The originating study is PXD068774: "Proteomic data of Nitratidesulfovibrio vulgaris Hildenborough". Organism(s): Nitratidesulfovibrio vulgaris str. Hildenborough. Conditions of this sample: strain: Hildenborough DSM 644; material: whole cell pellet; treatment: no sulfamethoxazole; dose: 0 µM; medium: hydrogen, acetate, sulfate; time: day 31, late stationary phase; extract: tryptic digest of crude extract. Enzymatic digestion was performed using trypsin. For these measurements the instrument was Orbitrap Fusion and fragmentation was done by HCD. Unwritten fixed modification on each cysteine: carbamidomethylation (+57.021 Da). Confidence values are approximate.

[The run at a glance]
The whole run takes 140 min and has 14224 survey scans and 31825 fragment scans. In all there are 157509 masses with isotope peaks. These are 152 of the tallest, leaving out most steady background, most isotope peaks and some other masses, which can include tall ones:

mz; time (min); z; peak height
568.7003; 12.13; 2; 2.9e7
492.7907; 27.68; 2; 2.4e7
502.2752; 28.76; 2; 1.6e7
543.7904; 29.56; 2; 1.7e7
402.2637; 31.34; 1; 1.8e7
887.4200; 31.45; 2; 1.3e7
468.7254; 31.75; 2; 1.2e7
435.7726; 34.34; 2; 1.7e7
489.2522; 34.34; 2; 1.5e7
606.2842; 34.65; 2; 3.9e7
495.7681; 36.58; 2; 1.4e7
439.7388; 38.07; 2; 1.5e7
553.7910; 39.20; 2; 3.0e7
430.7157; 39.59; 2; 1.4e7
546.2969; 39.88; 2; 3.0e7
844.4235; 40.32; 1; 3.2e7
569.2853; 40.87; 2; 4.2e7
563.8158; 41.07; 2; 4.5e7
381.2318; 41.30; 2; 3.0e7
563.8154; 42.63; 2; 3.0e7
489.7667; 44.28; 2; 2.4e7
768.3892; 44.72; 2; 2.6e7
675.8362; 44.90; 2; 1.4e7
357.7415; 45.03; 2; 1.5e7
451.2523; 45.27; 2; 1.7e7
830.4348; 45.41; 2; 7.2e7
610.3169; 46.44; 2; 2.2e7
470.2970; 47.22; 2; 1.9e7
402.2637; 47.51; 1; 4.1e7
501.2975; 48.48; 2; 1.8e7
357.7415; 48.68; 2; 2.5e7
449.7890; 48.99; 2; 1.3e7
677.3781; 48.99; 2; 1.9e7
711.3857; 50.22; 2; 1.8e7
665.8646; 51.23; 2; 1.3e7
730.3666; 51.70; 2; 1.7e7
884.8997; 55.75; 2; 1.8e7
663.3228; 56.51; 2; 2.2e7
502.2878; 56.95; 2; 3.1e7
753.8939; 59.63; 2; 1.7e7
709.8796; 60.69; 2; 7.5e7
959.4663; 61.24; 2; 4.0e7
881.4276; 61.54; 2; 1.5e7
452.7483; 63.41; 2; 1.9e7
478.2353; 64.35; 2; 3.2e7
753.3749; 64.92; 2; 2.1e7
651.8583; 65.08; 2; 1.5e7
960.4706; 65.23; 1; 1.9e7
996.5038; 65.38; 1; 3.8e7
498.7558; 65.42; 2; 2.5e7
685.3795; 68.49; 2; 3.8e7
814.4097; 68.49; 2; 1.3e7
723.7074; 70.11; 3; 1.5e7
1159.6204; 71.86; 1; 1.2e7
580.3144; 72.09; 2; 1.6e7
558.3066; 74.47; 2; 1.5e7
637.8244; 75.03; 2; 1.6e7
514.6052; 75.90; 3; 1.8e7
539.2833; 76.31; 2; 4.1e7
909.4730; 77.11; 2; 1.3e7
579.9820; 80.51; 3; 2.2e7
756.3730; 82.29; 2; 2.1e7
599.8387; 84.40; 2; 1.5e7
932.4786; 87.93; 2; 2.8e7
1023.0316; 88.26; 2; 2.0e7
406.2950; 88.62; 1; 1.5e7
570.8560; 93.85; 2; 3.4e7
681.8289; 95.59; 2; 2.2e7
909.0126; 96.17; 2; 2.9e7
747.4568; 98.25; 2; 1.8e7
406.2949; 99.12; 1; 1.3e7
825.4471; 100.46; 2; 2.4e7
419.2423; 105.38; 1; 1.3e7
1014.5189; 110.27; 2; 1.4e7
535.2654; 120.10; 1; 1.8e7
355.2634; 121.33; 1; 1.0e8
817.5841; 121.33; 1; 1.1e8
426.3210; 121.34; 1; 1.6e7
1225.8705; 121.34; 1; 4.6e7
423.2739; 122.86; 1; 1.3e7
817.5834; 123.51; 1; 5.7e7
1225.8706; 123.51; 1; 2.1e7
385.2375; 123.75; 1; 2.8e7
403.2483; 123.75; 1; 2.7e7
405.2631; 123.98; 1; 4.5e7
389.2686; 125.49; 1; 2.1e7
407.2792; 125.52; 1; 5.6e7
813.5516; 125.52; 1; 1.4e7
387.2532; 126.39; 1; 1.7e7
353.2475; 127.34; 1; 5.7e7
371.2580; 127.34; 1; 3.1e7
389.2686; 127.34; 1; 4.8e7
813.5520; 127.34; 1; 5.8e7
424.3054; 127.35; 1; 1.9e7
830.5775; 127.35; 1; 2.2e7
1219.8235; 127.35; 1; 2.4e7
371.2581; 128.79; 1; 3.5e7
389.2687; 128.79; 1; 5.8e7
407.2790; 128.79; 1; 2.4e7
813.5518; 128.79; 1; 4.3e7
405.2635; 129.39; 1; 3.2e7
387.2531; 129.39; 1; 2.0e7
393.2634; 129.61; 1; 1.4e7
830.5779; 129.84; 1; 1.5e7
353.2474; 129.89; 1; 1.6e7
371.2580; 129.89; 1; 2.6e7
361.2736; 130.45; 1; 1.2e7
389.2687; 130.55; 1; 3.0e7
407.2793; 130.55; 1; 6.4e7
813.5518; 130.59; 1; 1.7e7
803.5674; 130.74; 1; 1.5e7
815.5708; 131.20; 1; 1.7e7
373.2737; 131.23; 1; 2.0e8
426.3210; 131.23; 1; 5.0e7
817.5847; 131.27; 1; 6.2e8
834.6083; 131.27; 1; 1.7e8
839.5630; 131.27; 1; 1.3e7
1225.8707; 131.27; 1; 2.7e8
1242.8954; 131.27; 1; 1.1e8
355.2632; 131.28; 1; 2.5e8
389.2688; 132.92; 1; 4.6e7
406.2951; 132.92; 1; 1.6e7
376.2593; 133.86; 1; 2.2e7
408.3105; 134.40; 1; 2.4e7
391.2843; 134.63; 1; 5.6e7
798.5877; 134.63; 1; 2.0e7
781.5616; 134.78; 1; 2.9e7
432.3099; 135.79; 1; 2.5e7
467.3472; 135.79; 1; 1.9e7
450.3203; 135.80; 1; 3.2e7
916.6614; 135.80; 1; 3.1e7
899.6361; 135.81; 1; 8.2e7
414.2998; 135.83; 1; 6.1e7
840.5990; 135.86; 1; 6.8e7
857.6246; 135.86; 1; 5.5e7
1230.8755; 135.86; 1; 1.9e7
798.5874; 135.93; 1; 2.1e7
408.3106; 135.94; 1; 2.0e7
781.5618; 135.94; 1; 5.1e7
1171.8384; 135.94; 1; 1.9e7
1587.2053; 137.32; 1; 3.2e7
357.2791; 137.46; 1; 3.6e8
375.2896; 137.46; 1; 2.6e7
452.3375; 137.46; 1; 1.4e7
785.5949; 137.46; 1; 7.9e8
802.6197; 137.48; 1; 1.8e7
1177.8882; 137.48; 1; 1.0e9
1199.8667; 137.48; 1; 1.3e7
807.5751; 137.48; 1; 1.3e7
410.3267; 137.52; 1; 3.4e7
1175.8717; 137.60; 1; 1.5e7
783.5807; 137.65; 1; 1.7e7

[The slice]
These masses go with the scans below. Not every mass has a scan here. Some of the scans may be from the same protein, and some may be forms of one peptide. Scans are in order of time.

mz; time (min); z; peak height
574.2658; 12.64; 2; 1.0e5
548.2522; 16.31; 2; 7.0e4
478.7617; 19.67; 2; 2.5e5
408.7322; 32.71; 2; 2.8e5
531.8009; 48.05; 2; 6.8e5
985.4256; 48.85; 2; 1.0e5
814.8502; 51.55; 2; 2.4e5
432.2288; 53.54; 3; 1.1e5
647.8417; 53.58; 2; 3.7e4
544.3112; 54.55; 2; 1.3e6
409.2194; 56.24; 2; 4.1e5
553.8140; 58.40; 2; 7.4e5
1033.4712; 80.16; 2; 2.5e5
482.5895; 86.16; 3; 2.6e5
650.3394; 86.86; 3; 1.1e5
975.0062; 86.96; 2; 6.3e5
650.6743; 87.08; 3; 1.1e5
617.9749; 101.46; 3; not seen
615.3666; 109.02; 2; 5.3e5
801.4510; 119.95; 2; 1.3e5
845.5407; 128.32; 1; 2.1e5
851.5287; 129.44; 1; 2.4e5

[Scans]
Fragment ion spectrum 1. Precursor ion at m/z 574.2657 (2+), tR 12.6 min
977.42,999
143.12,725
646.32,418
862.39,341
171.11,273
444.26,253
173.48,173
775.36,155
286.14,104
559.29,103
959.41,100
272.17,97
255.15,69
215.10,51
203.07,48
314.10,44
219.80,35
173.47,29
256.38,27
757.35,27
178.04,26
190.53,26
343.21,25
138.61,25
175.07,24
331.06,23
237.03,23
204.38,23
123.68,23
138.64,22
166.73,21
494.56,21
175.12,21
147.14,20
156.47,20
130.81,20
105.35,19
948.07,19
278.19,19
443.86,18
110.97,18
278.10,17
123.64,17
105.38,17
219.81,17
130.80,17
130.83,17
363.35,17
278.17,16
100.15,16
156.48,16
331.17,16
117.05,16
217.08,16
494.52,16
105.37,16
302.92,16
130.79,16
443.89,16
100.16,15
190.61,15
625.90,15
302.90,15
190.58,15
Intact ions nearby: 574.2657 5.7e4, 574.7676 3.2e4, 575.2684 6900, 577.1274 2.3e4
Fragment assignments: 175.12 (y1 +R) | 272.17 (y2 +P) | 343.21 (y3 +A) | 444.26 (y4 +T) | 559.29 (y5 +D) | 646.32 (y6 +S) | 775.36 (y7 +E) | 862.39 (y8 +S) | 977.42 (y9 +D) | 171.11 (b2 +AV) | 286.14 (b3 +D) | 255.15 (y2-NH3) | 757.35 (y7-H2O) | 959.41 (y9-H2O) | 143.12 (a2) | 175.07 (int DS-CO) | 203.07 (int DS) | 215.10 (int VD) | 217.08 (int SE)
Shortlist:
1) AVDSESDTAPR 99%

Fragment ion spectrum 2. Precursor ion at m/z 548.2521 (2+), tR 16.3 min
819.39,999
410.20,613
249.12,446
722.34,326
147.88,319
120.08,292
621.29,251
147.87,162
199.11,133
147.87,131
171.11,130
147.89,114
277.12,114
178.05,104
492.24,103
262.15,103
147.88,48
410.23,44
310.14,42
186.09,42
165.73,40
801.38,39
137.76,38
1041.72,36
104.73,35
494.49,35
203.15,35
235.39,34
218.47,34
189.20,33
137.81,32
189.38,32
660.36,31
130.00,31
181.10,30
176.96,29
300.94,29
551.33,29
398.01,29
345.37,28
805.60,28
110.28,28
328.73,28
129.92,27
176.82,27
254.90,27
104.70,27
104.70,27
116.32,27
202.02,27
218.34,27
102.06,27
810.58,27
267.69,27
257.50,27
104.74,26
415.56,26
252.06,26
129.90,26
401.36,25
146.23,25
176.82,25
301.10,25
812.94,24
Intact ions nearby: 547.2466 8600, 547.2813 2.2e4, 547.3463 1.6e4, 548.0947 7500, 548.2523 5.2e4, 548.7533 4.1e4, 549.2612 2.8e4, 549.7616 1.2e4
Fragment assignments: 262.15 (y2 +SR) | 492.24 (y4 +TE) | 621.29 (y5 +E) | 722.34 (y6 +T) | 819.39 (y7 +P) | 410.20 (y7++) | 277.12 (b2 +FE) | 801.38 (y7-H2O) | 249.12 (a2) | 171.11 (int PT-CO) | 181.10 (int PT-H2O) | 199.11 (int PT) | 102.06 (imm E) | 120.08 (imm F)
Shortlist:
1) FEPTETESR 99%

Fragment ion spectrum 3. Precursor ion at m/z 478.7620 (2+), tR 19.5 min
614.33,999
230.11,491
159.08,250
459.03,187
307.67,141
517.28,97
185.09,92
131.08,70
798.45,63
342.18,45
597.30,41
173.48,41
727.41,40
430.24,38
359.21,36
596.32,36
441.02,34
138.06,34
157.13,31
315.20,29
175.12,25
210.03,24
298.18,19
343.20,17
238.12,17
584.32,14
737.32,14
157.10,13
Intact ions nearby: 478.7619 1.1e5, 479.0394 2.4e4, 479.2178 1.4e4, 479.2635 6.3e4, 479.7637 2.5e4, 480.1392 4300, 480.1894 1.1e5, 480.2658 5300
Fragment assignments: 175.12 (y1 +R) | 359.21 (y3 +PS) | 430.24 (y4 +A) | 517.28 (y5 +S) | 614.33 (y6 +P) | 307.67 (y6++) | 727.41 (y7 +L) | 798.45 (y8 +A) | 159.08 (b2 +SA) | 230.11 (b3 +A) | 343.20 (b4 +L) | 342.18 (y3-NH3) | 596.32 (y6-H2O) | 597.30 (y6-NH3) | 131.08 (a2) | 315.20 (a4) | 157.10 (int PS-CO) | 185.09 (int PS) | 298.18 (int LPS)
Shortlist:
1) SAALPSAPSR 99%

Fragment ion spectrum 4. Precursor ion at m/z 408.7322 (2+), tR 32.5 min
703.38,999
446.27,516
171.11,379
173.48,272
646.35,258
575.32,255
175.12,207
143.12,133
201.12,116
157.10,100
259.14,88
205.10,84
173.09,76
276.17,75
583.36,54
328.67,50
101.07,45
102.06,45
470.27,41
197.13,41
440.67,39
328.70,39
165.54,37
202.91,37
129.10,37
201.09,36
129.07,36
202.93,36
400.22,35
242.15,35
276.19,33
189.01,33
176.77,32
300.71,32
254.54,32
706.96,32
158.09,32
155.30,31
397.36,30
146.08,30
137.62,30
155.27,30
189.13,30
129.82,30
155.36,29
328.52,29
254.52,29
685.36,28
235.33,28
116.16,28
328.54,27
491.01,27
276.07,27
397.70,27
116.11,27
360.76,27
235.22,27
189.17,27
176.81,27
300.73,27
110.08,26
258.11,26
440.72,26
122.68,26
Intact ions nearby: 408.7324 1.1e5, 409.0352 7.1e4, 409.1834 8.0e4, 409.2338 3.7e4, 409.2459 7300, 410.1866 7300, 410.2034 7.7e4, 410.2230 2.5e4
Fragment assignments: 175.12 (y1 +R) | 276.17 (y2 +T) | 446.27 (y4 +GL) | 575.32 (y5 +E) | 646.35 (y6 +A) | 703.38 (y7 +G) | 171.11 (b2 +LG) | 242.15 (b3 +A) | 158.09 (y1-NH3) | 259.14 (y2-NH3) | 685.36 (y7-H2O) | 143.12 (a2) | 400.22 (prec-NH3++) | 101.07 (int GA-CO) | 129.07 (int GA) | 173.09 (int AE-CO) | 201.09 (int AE) | 258.11 (int GAE) | 102.06 (imm E)
Shortlist:
1) LGAEGLTR 99%

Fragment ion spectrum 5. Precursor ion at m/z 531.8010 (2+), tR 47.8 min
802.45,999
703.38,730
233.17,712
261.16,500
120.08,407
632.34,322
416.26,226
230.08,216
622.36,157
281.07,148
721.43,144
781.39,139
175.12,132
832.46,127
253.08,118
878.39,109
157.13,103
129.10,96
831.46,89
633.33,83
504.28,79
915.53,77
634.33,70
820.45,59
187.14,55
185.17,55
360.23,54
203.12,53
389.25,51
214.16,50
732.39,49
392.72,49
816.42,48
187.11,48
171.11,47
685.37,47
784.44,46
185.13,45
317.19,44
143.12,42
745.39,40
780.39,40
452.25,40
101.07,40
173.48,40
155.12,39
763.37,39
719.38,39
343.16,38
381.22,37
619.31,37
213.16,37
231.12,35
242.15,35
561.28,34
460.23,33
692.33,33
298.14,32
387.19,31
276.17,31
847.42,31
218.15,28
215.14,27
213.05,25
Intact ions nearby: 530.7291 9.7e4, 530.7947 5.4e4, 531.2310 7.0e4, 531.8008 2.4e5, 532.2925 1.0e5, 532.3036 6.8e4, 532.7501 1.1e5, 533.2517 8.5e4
Fragment assignments: 175.12 (y1 +R) | 317.19 (y3 +AA) | 416.26 (y4 +V) | 632.34 (y6 +TD) | 703.38 (y7 +A) | 802.45 (y8 +V) | 915.53 (y9 +L) | 261.16 (b2 +FL) | 360.23 (b3 +V) | 685.37 (y7-H2O) | 784.44 (y8-H2O) | 392.72 (y8-H2O++) | 233.17 (a2) | 143.12 (int VA-CO) | 171.11 (int VA) | 185.17 (int LV-CO) | 213.16 (int LV) | 242.15 (int VAA) | 387.19 (int VATD) | 120.08 (imm F)
Shortlist:
1) FLVATDVAAR 99%

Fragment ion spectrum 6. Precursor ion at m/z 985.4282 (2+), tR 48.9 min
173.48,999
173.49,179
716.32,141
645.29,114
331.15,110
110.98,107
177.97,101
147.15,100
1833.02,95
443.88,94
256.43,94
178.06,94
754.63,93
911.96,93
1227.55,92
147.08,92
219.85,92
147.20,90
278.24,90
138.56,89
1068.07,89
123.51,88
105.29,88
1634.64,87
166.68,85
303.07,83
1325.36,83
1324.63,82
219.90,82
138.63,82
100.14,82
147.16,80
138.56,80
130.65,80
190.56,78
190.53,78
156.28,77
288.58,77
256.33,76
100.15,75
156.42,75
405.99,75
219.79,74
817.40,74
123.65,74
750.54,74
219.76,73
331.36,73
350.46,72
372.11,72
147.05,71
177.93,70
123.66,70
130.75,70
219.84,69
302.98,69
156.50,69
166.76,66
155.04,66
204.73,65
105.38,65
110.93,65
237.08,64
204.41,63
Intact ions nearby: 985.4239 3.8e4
Fragment assignments: 645.29 (y5) | 716.32 (y6 +A) | 1227.55 (y11)
Shortlist:
1) (ac)-TQEPNMPEDAVAPEEDR 60%

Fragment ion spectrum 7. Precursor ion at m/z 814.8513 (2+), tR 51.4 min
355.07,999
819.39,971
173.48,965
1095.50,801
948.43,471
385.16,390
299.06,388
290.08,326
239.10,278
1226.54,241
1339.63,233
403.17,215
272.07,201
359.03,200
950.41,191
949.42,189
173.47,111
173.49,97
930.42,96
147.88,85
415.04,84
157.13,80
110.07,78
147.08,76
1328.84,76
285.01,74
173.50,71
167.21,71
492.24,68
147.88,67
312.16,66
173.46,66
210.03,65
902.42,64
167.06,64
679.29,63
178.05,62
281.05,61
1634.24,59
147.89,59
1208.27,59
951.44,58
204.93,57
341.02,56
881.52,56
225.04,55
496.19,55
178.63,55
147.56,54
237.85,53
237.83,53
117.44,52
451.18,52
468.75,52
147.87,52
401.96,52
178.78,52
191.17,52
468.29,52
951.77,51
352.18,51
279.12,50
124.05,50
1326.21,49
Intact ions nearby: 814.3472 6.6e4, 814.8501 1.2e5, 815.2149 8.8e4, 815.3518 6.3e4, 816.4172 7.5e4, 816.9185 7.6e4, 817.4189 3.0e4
Fragment assignments: 492.24 (y4) | 819.39 (y7 +PTE) | 948.43 (y8 +E) | 1095.50 (y9 +F) | 1226.54 (y10 +M) | 1339.63 (y11 +L) | 290.08 (b2 +EC) | 403.17 (b3 +L) | 930.42 (y8-H2O) | 272.07 (b2-H2O) | 385.16 (b3-H2O)
Shortlist:
1) ECLMFEPTETESR 99%

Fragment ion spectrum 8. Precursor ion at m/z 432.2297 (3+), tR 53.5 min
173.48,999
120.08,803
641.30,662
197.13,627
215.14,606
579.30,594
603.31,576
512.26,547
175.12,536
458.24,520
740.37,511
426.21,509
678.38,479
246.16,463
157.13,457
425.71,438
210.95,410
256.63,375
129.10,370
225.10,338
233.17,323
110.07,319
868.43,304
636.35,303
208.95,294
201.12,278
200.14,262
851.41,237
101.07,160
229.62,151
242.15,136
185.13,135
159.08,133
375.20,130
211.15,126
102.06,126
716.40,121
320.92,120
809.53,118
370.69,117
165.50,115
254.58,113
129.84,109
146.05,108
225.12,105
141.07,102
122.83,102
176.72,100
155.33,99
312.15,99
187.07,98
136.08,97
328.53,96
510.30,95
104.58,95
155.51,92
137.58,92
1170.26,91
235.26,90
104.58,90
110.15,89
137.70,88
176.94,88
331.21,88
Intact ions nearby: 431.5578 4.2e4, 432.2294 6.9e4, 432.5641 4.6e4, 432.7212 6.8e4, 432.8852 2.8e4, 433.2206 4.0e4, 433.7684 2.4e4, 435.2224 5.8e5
Fragment assignments: 175.12 (y1 +R) | 246.16 (y2 +A) | 375.20 (y3 +E) | 512.26 (y4 +H) | 256.63 (y4++) | 641.30 (y5 +E) | 740.37 (y6 +V) | 370.69 (y6++) | 868.43 (y7 +Q) | 312.15 (y5-H2O++) | 851.41 (y7-NH3) | 425.71 (y7-H2O++) | 426.21 (y7-NH3++) | 225.12 (b2-H2O) | 102.06 (a1) | 215.14 (a2) | 101.07 (imm Q) | 110.07 (imm H)
Shortlist:
1) ELALQVEHEAR 99%

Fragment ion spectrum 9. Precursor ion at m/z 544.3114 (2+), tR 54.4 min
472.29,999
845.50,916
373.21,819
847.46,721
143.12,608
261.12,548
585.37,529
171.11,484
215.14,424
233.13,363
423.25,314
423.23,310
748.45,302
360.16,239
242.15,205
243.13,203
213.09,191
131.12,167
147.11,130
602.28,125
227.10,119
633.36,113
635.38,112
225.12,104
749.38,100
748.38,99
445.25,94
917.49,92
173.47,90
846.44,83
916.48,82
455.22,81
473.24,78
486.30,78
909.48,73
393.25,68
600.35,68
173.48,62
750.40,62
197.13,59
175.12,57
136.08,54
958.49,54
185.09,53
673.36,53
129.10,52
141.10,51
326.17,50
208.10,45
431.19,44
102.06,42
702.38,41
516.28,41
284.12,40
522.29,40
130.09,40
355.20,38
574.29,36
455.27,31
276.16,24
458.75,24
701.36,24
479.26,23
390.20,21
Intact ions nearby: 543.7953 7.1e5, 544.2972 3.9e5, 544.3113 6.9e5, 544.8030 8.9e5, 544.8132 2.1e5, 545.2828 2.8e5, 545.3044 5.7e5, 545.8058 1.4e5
Fragment assignments: 175.12 (y1 +R) | 472.29 (y4 +PIS) | 585.37 (y5 +L) | 845.50 (y7 +PY) | 423.25 (y7++) | 243.13 (b2 +LE) | 455.27 (y4-NH3) | 479.26 (y8-NH3++) | 225.12 (b2-H2O) | 215.14 (a2) | 102.06 (imm E) | 136.08 (imm Y)
Shortlist:
1) LEPYLPISR 99%
Probably mixed in: GIAPDFIPEK, 2+, precursor 543.80. Ions: 147.11 (y1) | 171.11 (b2) | 242.15 (b3) | 276.16 (y2) | 373.21 (y3) | 486.30 (y4) | 633.36 (y5) | 916.48 (y8)

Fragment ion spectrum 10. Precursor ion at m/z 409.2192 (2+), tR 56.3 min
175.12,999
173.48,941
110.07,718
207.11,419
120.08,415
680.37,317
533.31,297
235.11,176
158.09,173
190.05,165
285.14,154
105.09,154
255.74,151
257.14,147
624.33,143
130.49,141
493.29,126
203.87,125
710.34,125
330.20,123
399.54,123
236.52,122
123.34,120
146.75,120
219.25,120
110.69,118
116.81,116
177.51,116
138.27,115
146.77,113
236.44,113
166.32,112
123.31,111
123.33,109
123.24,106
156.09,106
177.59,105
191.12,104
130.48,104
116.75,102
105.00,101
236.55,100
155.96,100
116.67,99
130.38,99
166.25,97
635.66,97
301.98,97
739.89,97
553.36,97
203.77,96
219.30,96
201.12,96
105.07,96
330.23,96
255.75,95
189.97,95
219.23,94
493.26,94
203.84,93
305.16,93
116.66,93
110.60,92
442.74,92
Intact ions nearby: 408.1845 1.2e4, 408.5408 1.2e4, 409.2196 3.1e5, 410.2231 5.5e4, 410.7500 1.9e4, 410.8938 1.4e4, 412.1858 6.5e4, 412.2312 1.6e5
Fragment assignments: 175.12 (y1 +R) | 533.31 (y5) | 680.37 (y6 +F) | 285.14 (b2 +HF) | 158.09 (y1-NH3) | 257.14 (a2) | 110.07 (imm H) | 120.08 (imm F)
Shortlist:
1) HFTGLSR 25%

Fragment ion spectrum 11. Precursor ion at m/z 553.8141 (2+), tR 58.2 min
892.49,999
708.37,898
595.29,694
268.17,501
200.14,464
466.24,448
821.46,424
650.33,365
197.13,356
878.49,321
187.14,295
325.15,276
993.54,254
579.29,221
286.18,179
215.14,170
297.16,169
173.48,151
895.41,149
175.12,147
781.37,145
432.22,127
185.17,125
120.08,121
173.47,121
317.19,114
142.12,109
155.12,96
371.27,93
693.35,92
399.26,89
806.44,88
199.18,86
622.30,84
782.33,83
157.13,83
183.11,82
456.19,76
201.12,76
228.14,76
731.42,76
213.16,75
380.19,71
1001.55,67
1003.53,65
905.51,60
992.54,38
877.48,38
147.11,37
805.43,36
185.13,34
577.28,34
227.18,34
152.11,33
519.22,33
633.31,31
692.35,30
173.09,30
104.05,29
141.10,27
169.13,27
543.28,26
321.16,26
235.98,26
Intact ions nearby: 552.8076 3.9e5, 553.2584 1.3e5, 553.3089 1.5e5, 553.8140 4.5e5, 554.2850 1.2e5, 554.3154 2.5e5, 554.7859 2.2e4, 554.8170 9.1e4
Fragment assignments: 175.12 (y1 +R) | 466.24 (y4 +GAY) | 595.29 (y5 +E) | 708.37 (y6 +L) | 821.46 (y7 +L) | 892.49 (y8 +A) | 993.54 (y9 +T) | 215.14 (b2 +LT) | 286.18 (b3 +A) | 399.26 (b4 +L) | 321.16 (y2-NH3) | 577.28 (y5-H2O) | 197.13 (b2-H2O) | 268.17 (b3-H2O) | 187.14 (a2) | 371.27 (a4) | 157.13 (int AL-CO) | 173.09 (int TA) | 185.13 (int AL) | 199.18 (int LL-CO) | 227.18 (int LL)
Shortlist:
1) LTALLEGAYR 99%

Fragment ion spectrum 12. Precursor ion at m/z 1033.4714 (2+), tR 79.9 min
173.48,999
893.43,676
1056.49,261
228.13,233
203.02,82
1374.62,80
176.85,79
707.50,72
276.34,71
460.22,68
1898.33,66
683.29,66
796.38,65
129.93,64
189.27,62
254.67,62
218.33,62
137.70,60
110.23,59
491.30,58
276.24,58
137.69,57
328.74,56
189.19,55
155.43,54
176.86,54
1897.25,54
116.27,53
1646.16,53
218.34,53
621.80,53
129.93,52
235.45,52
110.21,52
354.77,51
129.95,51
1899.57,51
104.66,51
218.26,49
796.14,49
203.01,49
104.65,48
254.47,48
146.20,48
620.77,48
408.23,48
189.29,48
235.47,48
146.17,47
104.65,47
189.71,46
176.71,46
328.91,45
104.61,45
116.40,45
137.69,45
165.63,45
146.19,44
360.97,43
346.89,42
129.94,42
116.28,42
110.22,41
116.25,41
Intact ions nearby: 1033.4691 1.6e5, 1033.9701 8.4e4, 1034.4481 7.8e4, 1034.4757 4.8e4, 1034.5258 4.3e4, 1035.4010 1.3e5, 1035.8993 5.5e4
Fragment assignments: 683.29 (y6) | 893.43 (y8 +PL) | 1056.49 (y9 +Y) | 1374.62 (y12 +GNF) | 228.13 (b2 +LN) | 460.22 (b4-H2O)
Shortlist:
1) LNYSVDGNFYPLGSCTMK 90%

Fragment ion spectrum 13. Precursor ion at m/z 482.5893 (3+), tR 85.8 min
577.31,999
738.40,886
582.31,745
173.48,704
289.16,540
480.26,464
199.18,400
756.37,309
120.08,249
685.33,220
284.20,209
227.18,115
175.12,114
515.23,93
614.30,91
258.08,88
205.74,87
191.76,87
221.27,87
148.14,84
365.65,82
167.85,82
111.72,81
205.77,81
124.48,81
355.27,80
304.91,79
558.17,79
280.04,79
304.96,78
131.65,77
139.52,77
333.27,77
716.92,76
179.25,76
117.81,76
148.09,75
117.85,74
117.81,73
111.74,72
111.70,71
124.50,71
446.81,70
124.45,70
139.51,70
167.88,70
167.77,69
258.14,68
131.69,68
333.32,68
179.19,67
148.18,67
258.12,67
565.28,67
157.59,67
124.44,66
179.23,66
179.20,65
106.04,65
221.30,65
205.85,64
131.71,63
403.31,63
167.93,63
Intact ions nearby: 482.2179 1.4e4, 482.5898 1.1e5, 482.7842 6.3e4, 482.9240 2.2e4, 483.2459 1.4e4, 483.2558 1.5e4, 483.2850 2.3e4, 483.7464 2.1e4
Fragment assignments: 175.12 (y1 +R) | 480.26 (y4 +GFT) | 577.31 (y5 +P) | 289.16 (y5++) | 515.23 (b4) | 258.12 (b4++) | 614.30 (b5 +V) | 685.33 (b6 +A) | 756.37 (b7 +A) | 120.08 (imm F)
Shortlist:
1) FTEHVAALPGFTR 99%

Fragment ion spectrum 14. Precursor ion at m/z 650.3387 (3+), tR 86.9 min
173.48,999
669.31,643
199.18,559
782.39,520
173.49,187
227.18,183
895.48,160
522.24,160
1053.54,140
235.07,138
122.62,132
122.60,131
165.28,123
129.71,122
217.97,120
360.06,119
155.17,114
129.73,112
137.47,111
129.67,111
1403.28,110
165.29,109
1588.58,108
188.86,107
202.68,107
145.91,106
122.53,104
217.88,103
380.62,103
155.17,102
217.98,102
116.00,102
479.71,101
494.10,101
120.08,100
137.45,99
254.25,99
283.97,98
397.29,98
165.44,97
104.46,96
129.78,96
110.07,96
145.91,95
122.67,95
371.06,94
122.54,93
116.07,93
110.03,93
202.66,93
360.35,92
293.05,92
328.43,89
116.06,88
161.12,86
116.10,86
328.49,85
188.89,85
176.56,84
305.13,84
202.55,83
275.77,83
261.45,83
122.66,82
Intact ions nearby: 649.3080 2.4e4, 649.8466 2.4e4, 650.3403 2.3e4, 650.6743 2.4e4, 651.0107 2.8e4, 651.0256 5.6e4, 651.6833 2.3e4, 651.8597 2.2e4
Fragment assignments: 522.24 (y4) | 669.31 (y5 +F) | 782.39 (y6 +I) | 895.48 (y7 +I) | 1053.54 (y9 +SA) | 227.18 (b2 +LL) | 199.18 (a2) | 120.08 (imm F)
Shortlist:
1) LLEIENPSSAIIFCNTK 90%

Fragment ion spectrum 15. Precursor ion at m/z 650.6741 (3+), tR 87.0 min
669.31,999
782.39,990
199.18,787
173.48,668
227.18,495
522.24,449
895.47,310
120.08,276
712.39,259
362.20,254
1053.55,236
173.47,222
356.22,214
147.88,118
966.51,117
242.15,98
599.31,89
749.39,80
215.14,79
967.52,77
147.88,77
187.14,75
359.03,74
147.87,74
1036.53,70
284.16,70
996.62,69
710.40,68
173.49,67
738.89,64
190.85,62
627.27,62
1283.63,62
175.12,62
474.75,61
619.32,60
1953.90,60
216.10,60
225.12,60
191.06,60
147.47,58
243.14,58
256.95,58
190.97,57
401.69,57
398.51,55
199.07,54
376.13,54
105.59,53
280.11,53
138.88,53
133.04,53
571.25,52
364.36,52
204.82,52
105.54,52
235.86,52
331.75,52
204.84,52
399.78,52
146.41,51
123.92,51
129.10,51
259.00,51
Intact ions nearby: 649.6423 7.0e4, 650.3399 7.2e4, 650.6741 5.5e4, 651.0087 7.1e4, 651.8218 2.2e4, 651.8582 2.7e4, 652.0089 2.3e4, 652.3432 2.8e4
Fragment assignments: 362.20 (y3 +NTK) | 522.24 (y4 +C) | 669.31 (y5 +F) | 782.39 (y6 +I) | 895.47 (y7 +I) | 966.51 (y8 +A) | 1053.55 (y9 +S) | 619.32 (y11++ +PS) | 227.18 (b2 +LL) | 356.22 (b3 +E) | 712.39 (b6 +IEN) | 129.10 (y1-H2O) | 1036.53 (b10-H2O) | 199.18 (a2) | 215.14 (int LE-CO) | 216.10 (int NT) | 225.12 (int LE-H2O) | 243.14 (int LE) | 376.13 (int CNT) | 120.08 (imm F) | 133.04 (imm C(cam))
Shortlist:
1) LLEIENPSSAIIFCNTK selected as M+1 99%

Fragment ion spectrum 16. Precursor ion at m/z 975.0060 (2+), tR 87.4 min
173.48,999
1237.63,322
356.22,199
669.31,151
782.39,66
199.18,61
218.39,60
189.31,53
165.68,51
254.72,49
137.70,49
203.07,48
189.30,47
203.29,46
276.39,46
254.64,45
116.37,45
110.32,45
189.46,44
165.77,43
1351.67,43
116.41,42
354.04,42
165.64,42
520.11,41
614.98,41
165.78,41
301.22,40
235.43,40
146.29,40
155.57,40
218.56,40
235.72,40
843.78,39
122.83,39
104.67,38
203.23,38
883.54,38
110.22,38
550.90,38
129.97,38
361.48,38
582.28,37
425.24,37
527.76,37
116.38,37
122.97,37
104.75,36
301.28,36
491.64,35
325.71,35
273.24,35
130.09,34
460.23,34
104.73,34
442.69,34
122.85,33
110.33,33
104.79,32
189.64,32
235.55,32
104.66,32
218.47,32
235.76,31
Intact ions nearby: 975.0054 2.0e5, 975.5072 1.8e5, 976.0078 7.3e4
Fragment assignments: 669.31 (y5) | 782.39 (y6 +I) | 1237.63 (y11) | 1351.67 (y12 +N) | 356.22 (b3 +LLE) | 199.18 (a2)
Shortlist:
1) LLEIENPSSAIIFCNTK 90%

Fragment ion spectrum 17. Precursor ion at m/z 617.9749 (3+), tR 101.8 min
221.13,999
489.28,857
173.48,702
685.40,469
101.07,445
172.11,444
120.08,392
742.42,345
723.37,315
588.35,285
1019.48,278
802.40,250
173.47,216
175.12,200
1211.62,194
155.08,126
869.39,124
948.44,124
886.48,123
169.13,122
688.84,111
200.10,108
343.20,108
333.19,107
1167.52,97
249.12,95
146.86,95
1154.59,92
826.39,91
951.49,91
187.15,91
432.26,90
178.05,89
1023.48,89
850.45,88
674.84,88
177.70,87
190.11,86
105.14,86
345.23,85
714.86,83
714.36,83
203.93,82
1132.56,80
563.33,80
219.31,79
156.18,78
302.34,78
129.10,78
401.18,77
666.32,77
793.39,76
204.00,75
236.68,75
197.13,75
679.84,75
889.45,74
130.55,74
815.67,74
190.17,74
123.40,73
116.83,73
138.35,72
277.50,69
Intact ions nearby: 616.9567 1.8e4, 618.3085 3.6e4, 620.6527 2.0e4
Fragment assignments: 175.12 (y1 +R) | 333.19 (y3 +SA) | 432.26 (y4 +V) | 489.28 (y5 +G) | 588.35 (y6 +V) | 685.40 (y7 +P) | 343.20 (y7++) | 742.42 (y8 +G) | 886.48 (y10 +GS) | 1154.59 (y14) | 1211.62 (y15 +G) | 674.84 (y16++ +H) | 723.37 (y17++ +P) | 802.40 (y19++ +GT) | 249.12 (b2 +TF) | 869.39 (b10) | 1167.52 (b14) | 666.32 (y16-NH3++) | 714.36 (y17-H2O++) | 948.44 (b11-H2O) | 221.13 (a2) | 155.08 (int GP) | 169.13 (int PV-CO) | 197.13 (int PV) | 120.08 (imm F) | 714.86 (y17-H2O++ M+1)
Shortlist:
1) TFGTPHGGGGPGSGPVGVSAR 99%

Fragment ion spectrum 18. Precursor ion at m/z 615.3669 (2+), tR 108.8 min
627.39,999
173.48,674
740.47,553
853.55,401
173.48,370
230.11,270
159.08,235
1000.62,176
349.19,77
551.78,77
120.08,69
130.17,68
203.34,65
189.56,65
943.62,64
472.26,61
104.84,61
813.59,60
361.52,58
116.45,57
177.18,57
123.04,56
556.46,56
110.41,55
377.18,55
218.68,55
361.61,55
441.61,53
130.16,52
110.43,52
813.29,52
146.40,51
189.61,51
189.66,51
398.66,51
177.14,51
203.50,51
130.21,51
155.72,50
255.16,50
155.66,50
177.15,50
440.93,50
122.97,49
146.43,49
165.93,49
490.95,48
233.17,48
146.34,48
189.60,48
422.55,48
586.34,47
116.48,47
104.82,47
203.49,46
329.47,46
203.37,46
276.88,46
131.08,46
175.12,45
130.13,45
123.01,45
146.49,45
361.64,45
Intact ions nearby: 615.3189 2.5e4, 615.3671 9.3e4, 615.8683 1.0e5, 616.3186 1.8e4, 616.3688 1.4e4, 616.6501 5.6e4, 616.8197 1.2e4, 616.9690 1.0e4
Fragment assignments: 175.12 (y1 +R) | 627.39 (y5) | 740.47 (y6 +L) | 853.55 (y7 +L) | 1000.62 (y8 +F) | 159.08 (b2 +TG) | 230.11 (b3 +A) | 377.18 (b4 +F) | 472.26 (b5-H2O) | 131.08 (a2) | 349.19 (a4) | 120.08 (imm F)
Shortlist:
1) TGAFLLPLLER 99%

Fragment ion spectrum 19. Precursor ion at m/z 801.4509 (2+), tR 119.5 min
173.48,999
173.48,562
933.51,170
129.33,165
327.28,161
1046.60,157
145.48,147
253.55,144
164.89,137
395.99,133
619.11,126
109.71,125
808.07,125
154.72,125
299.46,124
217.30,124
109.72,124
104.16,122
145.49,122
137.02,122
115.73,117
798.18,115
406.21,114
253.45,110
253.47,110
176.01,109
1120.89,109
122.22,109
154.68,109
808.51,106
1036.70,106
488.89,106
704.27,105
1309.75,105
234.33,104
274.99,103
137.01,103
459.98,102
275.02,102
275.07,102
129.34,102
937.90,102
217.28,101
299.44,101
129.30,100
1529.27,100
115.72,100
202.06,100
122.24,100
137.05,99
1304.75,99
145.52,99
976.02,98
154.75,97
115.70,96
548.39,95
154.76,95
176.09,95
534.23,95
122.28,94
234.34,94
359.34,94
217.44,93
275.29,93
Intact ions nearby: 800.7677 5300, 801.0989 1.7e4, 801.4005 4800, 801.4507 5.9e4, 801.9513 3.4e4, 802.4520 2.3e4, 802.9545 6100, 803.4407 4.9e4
Fragment assignments: 406.21 (y3 +MQK) | 933.51 (y8) | 1046.60 (y9 +I)
Shortlist:
1) AGAVGTVISLVDIMQK 60%

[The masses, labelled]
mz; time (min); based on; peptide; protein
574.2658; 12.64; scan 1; AVDSESDTAPR; ATP-dependent RNA helicase, DEAD/DEAH box family (Q726L8)
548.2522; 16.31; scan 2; FEPTETESR; gcvPB
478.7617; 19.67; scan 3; SAALPSAPSR; gcvPB
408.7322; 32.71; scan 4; LGAEGLTR; gcvPB
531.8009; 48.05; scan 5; FLVATDVAAR; ATP-dependent RNA helicase, DEAD/DEAH box family (Q726L8)
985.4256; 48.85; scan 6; (ac)-TQEPNMPEDAVAPEEDR (uncertain); ATP-dependent RNA helicase, DEAD/DEAH box family (Q726L8), if the peptide is right
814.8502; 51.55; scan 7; ECLMFEPTETESR; gcvPB
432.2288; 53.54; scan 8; ELALQVEHEAR; ATP-dependent RNA helicase, DEAD/DEAH box family (Q726L8)
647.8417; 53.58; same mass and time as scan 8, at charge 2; ELALQVEHEAR; ATP-dependent RNA helicase, DEAD/DEAH box family (Q726L8)
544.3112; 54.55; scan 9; LEPYLPISR; gcvPB
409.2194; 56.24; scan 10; HFTGLSR (only a guess); gcvPB, if the peptide is right
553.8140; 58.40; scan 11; LTALLEGAYR; ATP-dependent RNA helicase, DEAD/DEAH box family (Q726L8)
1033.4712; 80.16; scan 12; LNYSVDGNFYPLGSCTMK; gcvPB
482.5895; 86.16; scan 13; FTEHVAALPGFTR; gcvPB
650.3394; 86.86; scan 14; LLEIENPSSAIIFCNTK; ATP-dependent RNA helicase, DEAD/DEAH box family (Q726L8)
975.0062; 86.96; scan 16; LLEIENPSSAIIFCNTK; ATP-dependent RNA helicase, DEAD/DEAH box family (Q726L8)
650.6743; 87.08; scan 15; LLEIENPSSAIIFCNTK selected as M+1; ATP-dependent RNA helicase, DEAD/DEAH box family (Q726L8)
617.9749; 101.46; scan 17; TFGTPHGGGGPGSGPVGVSAR; gcvPB
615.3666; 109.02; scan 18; TGAFLLPLLER; ATP-dependent RNA helicase, DEAD/DEAH box family (Q726L8)
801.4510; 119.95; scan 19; AGAVGTVISLVDIMQK (uncertain); ATP-dependent RNA helicase, DEAD/DEAH box family (Q726L8), if the peptide is right
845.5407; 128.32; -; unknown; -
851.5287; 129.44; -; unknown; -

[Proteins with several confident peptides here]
- Scans 1, 5, 8, 11, 14, 15, 16 and 18: 6 peptides of ATP-dependent RNA helicase, DEAD/DEAH box family (DVU_3088, Q726L8). These scans cover residues 88-98, 116-126, 270-286, 329-338, 418-427 and 486-496 of its 577 residues. Scans 6 and 19 may belong here too.
- Scans 2, 3, 4, 7, 9, 12, 13 and 17: 8 peptides of glycine dehydrogenase (aminomethyl-transferring) (gcvPB, Q72C60). These scans cover residues 13-22, 58-75, 80-92, 269-298, 340-347 and 418-430 of its 481 residues. Scan 10 may belong here too.